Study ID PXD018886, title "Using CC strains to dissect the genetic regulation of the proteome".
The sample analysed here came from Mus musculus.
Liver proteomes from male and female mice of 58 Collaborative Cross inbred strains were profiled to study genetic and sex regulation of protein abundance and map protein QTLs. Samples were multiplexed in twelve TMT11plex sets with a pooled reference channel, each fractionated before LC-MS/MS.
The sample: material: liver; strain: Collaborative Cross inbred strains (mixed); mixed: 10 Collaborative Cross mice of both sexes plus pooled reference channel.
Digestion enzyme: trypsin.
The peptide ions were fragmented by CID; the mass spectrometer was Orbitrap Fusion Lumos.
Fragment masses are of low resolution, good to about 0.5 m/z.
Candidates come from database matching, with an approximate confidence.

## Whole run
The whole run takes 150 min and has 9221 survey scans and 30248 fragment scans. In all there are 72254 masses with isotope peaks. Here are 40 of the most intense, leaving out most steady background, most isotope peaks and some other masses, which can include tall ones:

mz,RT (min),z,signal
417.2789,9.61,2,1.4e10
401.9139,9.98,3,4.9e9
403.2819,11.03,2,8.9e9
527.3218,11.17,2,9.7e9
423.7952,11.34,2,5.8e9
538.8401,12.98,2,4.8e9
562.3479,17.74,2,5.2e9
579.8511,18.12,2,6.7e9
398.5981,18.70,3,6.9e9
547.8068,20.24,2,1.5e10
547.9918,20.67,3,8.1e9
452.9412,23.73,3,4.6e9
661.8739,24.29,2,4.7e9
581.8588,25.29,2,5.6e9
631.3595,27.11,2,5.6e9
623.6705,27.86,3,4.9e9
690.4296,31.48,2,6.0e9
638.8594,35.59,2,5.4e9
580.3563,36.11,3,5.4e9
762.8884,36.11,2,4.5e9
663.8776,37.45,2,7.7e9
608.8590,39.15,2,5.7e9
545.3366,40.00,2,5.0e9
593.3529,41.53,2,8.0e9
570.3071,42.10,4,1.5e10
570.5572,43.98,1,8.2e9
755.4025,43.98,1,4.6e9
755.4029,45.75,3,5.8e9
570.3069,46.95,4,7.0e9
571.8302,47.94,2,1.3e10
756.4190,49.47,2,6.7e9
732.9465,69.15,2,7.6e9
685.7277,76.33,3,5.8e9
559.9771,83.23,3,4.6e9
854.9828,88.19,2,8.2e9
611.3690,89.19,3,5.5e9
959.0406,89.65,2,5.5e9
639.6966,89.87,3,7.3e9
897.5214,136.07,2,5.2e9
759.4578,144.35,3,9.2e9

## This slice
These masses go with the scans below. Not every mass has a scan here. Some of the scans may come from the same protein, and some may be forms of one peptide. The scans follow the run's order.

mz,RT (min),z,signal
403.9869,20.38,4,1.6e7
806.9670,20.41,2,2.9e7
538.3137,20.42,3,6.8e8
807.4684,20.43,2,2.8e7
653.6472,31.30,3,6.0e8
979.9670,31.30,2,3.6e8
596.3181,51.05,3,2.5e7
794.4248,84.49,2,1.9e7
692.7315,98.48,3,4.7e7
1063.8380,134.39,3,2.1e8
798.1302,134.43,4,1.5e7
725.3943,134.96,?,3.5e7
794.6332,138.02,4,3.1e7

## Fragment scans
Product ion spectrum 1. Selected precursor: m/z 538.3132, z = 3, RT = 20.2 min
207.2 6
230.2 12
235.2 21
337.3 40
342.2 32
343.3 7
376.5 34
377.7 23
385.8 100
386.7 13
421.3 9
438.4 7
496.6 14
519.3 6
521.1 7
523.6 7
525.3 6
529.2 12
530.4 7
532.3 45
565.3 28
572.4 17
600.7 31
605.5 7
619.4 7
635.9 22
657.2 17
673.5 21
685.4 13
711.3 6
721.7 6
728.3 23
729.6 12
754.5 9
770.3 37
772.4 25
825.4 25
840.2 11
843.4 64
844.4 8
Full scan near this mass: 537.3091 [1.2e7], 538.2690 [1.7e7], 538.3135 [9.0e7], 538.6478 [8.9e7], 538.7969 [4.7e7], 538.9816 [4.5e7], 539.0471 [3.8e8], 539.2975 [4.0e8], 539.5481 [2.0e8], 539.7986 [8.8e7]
Peak assignments:
y3++ +HC[Carbamidomethyl]K[TMT6plex]	337.3
y4 +P	770.3
y4++	385.8
y5++ +A	421.3
y7++ +LS	521.1
y9++ +TQ	635.9
b3 +[TMT6plex]-ITQ	572.4
b4 +L	685.4
b5 +S	772.4
b6 +A	843.4
b9++ +PHC[Carbamidomethyl]	619.4
b5-H2O++	377.7
parent-H2O+++	532.3
b6 iso1	844.4
Best candidate: [TMT6plex]-ITQLSAPHC[Carbamidomethyl]K[TMT6plex]
How sure: secure, 99%
Competing matches: n/a

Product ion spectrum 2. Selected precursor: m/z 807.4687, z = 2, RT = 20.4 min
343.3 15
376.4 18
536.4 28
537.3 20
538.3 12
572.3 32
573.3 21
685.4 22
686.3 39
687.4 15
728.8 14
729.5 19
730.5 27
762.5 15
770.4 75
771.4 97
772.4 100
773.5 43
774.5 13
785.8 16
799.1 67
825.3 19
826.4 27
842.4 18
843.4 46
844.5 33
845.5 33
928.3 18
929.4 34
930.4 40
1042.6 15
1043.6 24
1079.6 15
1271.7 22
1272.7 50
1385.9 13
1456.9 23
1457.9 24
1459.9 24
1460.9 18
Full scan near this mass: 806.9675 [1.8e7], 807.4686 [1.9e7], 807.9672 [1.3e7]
Peak assignments:
y1 +K[TMT6plex]	376.4
y2 +C[Carbamidomethyl]	536.4
y4 +PH	770.4
b1 +[TMT6plex]-I	343.3
b3 +TQ	572.3
b4 +L	685.4
b5 +S	772.4
b6 +A	843.4
b6-NH3	826.4
b5 iso1	773.5
Best candidate: [TMT6plex]-ITQLSAPHC[Carbamidomethyl]K[TMT6plex] with an M+1 precursor
How sure: secure, 99%
Competing matches: n/a

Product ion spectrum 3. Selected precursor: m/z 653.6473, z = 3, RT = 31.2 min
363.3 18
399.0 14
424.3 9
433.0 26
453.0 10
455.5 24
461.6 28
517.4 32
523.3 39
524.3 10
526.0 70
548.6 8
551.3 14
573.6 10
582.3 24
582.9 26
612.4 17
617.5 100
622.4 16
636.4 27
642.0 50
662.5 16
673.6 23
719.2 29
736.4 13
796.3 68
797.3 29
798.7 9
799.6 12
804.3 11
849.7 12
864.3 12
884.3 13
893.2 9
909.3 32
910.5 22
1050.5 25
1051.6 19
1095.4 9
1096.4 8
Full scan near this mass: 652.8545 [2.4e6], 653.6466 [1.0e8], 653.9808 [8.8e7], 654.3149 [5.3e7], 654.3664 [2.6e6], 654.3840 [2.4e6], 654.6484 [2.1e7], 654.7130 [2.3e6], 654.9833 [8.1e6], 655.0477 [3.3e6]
Peak assignments:
y3 +TSR	363.3
y4 +C[Carbamidomethyl]	523.3
y5 +L	636.4
y6 +C[Carbamidomethyl]	796.3
y7 +I	909.3
y7++	455.5
y9 +GE	1095.4
y9++	548.6
y10++ +Q	612.4
b3 +[TMT6plex]-SSF	551.3
b4 +A	622.4
b5 +N	736.4
b7++ +QG	461.6
b8 +E	1050.5
b8++	526.0
b9++ +I	582.3
b10++ +C[Carbamidomethyl]	662.5
b11++ +L	719.2
b13++ +C[Carbamidomethyl]T	849.7
b14++ +S	893.2
y4 iso1	524.3
y6 iso1	797.3
y7 iso1	910.5
b8 iso1	1051.6
Best candidate: [TMT6plex]-SSFANQGEIC[Carbamidomethyl]LC[Carbamidomethyl]TSR
How sure: secure, 99%
Competing matches: n/a

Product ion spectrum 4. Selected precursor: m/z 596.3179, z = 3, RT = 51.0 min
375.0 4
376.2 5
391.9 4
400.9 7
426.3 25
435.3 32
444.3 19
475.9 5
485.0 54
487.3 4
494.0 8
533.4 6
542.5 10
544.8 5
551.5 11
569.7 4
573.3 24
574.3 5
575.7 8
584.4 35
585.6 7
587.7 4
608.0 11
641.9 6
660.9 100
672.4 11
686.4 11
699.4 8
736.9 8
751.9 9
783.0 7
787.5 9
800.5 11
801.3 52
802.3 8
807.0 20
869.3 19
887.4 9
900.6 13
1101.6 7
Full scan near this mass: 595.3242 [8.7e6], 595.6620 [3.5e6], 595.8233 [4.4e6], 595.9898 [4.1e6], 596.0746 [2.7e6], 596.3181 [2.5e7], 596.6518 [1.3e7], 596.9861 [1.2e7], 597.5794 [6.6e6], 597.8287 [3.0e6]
Peak assignments:
y5	573.3
y6 +L	686.4
y7 +D	801.3
y8 +V	900.6
y10++ +TS	544.8
b4	584.4
b5 +D	699.4
b6 +T	800.5
b7 +S	887.4
b8++ +V	494.0
b9 +D	1101.6
b9++	551.5
b10++ +L	608.0
b11++ +E	672.4
b12++ +E	736.9
b14++ +T[Dehydrated]G	807.0
y4-H2O	426.3
b7-H2O++	435.3
b8-H2O++	485.0
b9-H2O++	542.5
y4 or b7++	444.3
y5 iso1	574.3
b4 iso1	585.6
y7 iso1	802.3
Best candidate: [TMT6plex]-ILGADTSVDLEET[Dehydrated]GR
How sure: favoured, 75%
Competing matches: [TMT6plex]-ILGADTSVDLEE[Dehydrated]TGR (outside chance, 5%)

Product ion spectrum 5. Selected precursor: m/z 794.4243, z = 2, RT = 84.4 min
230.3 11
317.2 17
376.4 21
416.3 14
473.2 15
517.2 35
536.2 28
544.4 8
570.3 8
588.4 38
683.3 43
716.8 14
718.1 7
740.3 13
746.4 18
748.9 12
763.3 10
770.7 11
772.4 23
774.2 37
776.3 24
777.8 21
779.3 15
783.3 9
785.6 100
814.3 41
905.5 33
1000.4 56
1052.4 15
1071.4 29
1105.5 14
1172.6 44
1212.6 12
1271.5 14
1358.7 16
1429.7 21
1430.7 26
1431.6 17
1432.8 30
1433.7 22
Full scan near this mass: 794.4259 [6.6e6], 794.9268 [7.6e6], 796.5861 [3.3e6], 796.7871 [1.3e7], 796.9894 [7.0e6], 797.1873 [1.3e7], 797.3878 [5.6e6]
Peak assignments:
y1 +K[TMT6plex]	376.4
y2 +C[Carbamidomethyl]	536.2
y3 +F	683.3
y4 +M	814.3
y5 +W	1000.4
y6 +A	1071.4
y7 +T	1172.6
y8 +V	1271.5
b1 +[TMT6plex]-S	317.2
b2 +V	416.3
b3 +T	517.2
b4 +A	588.4
b5 +W	774.2
b6 +M	905.5
b7 +F	1052.4
b8 +C[Carbamidomethyl]	1212.6
b4-H2O	570.3
a5	746.4
parent-H2O++	785.6
Best candidate: [TMT6plex]-SVTAWMFC[Carbamidomethyl]K[TMT6plex]
How sure: secure, 99%
Competing matches: n/a

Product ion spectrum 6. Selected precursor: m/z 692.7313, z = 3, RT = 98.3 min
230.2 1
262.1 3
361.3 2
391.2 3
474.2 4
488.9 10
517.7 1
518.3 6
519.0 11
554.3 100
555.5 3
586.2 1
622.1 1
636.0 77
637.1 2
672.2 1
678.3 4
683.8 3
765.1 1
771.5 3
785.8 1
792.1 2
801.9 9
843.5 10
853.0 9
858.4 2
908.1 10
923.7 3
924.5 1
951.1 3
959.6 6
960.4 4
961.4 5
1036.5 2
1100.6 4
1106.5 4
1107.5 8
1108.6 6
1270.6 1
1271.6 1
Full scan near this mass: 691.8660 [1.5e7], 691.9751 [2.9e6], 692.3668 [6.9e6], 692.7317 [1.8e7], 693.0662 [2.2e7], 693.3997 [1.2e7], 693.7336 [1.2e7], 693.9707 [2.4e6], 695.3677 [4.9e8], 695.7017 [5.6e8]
Peak assignments:
y2 +SR	262.1
y3 +E	391.2
y6++ +IK[TMT6plex]D	488.9
y12++	801.9
y13++ +L	858.4
b1 +[TMT6plex]-M	361.3
b2 +L	474.2
b5 +PTV	771.5
b8 +ITD	1100.6
b11++ +IK[TMT6plex]D	843.5
b12++ +E	908.1
y6-NH3	959.6
b3-NH3	554.3
y6-NH3 iso1	960.4
Best candidate: [TMT6plex]-MLPTVITDIK[TMT6plex]DESR
How sure: secure, 99%
Competing matches: n/a

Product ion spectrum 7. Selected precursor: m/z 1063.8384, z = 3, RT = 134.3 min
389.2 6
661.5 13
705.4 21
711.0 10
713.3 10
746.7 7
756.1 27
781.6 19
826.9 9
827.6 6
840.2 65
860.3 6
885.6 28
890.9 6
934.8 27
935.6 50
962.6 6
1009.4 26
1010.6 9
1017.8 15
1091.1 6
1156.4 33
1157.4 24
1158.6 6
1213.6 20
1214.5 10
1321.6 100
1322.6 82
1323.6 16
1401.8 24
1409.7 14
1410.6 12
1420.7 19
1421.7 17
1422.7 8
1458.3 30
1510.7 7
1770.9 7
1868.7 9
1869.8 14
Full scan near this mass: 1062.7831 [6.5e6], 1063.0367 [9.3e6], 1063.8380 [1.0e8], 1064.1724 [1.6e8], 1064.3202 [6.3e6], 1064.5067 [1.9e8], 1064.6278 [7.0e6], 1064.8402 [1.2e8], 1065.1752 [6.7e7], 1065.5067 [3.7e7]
Peak assignments:
y3 +ITR	389.2
y8	962.6
y11 +PFD	1321.6
y11++	661.5
y12 +V	1420.7
y12++	711.0
y14++ +C[Carbamidomethyl]V	840.2
y15++ +T	890.9
y18++ +GPV	1017.8
y19++ +F	1091.1
b6	1009.4
b7 +F	1156.4
b10 +GPV	1409.7
b10++	705.4
b11 +T	1510.7
b11++	756.1
b13++ +C[Carbamidomethyl]V	885.6
b14++ +V	934.8
b12-H2O++	826.9
b8 or b19-H2O++	1213.6
b6 iso1	1010.6
b7 iso1	1157.4
y11 iso1	1322.6
b10 iso1	1410.6
y12 iso1	1421.7
Best candidate: [TMT6plex]-C[Carbamidomethyl]M[Oxidation]TEEIFGPVTC[Carbamidomethyl]VVPFDSEEEVITR
How sure: probable, 90%
Competing matches: n/a

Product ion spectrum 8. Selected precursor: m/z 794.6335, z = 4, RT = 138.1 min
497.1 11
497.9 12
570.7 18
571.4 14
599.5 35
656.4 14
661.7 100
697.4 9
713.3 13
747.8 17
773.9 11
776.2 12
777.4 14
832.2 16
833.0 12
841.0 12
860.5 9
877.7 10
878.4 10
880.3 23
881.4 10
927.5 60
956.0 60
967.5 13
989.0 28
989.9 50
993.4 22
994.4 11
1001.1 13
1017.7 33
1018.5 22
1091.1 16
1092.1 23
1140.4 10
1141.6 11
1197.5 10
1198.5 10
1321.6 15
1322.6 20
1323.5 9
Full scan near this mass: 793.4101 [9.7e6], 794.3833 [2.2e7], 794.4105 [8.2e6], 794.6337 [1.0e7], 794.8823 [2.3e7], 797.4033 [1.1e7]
Peak assignments:
y11	1321.6
y11++	661.7
y17++	989.0
y18++ +G	1017.7
y19++ +F	1091.1
b5	880.3
b6 +I	993.4
b7 +F	1140.4
b8 +G	1197.5
b13++	877.7
b5 iso1	881.4
b6 iso1	994.4
Best candidate: [TMT6plex]-C[Carbamidomethyl]MTEEIFGPVTC[Carbamidomethyl]VVPFDSEEEVITR with an M+2 precursor
How sure: uncertain, 60%
Competing matches: n/a

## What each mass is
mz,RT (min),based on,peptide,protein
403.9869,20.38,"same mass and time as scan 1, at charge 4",[TMT6plex]-ITQLSAPHC[Carbamidomethyl]K[TMT6plex],Aldh8a1
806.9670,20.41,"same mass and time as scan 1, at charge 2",[TMT6plex]-ITQLSAPHC[Carbamidomethyl]K[TMT6plex],Aldh8a1
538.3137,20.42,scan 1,[TMT6plex]-ITQLSAPHC[Carbamidomethyl]K[TMT6plex],Aldh8a1
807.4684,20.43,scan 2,[TMT6plex]-ITQLSAPHC[Carbamidomethyl]K[TMT6plex] with an M+1 precursor,Aldh8a1
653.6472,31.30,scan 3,[TMT6plex]-SSFANQGEIC[Carbamidomethyl]LC[Carbamidomethyl]TSR,Aldh8a1
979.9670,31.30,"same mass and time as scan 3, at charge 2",[TMT6plex]-SSFANQGEIC[Carbamidomethyl]LC[Carbamidomethyl]TSR,Aldh8a1
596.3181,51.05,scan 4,[TMT6plex]-ILGADTSVDLEET[Dehydrated]GR (site uncertain),Atp5f1a
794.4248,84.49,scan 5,[TMT6plex]-SVTAWMFC[Carbamidomethyl]K[TMT6plex],Aldh8a1
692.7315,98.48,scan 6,[TMT6plex]-MLPTVITDIK[TMT6plex]DESR,Aldh8a1
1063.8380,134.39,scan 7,[TMT6plex]-C[Carbamidomethyl]M[Oxidation]TEEIFGPVTC[Carbamidomethyl]VVPFDSEEEVITR,Aldh8a1
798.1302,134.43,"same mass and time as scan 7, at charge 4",[TMT6plex]-C[Carbamidomethyl]M[Oxidation]TEEIFGPVTC[Carbamidomethyl]VVPFDSEEEVITR,Aldh8a1
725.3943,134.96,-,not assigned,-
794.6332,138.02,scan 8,[TMT6plex]-C[Carbamidomethyl]MTEEIFGPVTC[Carbamidomethyl]VVPFDSEEEVITR with an M+2 precursor (uncertain),"Aldh8a1, if the peptide is right"

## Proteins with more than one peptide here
- Scans 1, 2, 3, 5, 6 and 7: 5 peptides of 2-aminomuconic semialdehyde dehydrogenase (Aldh8a1, Q8BH00). These scans cover residues 184-192, 239-248, 278-292 and 373-411 of its 487 residues. Scan 8 may belong here too.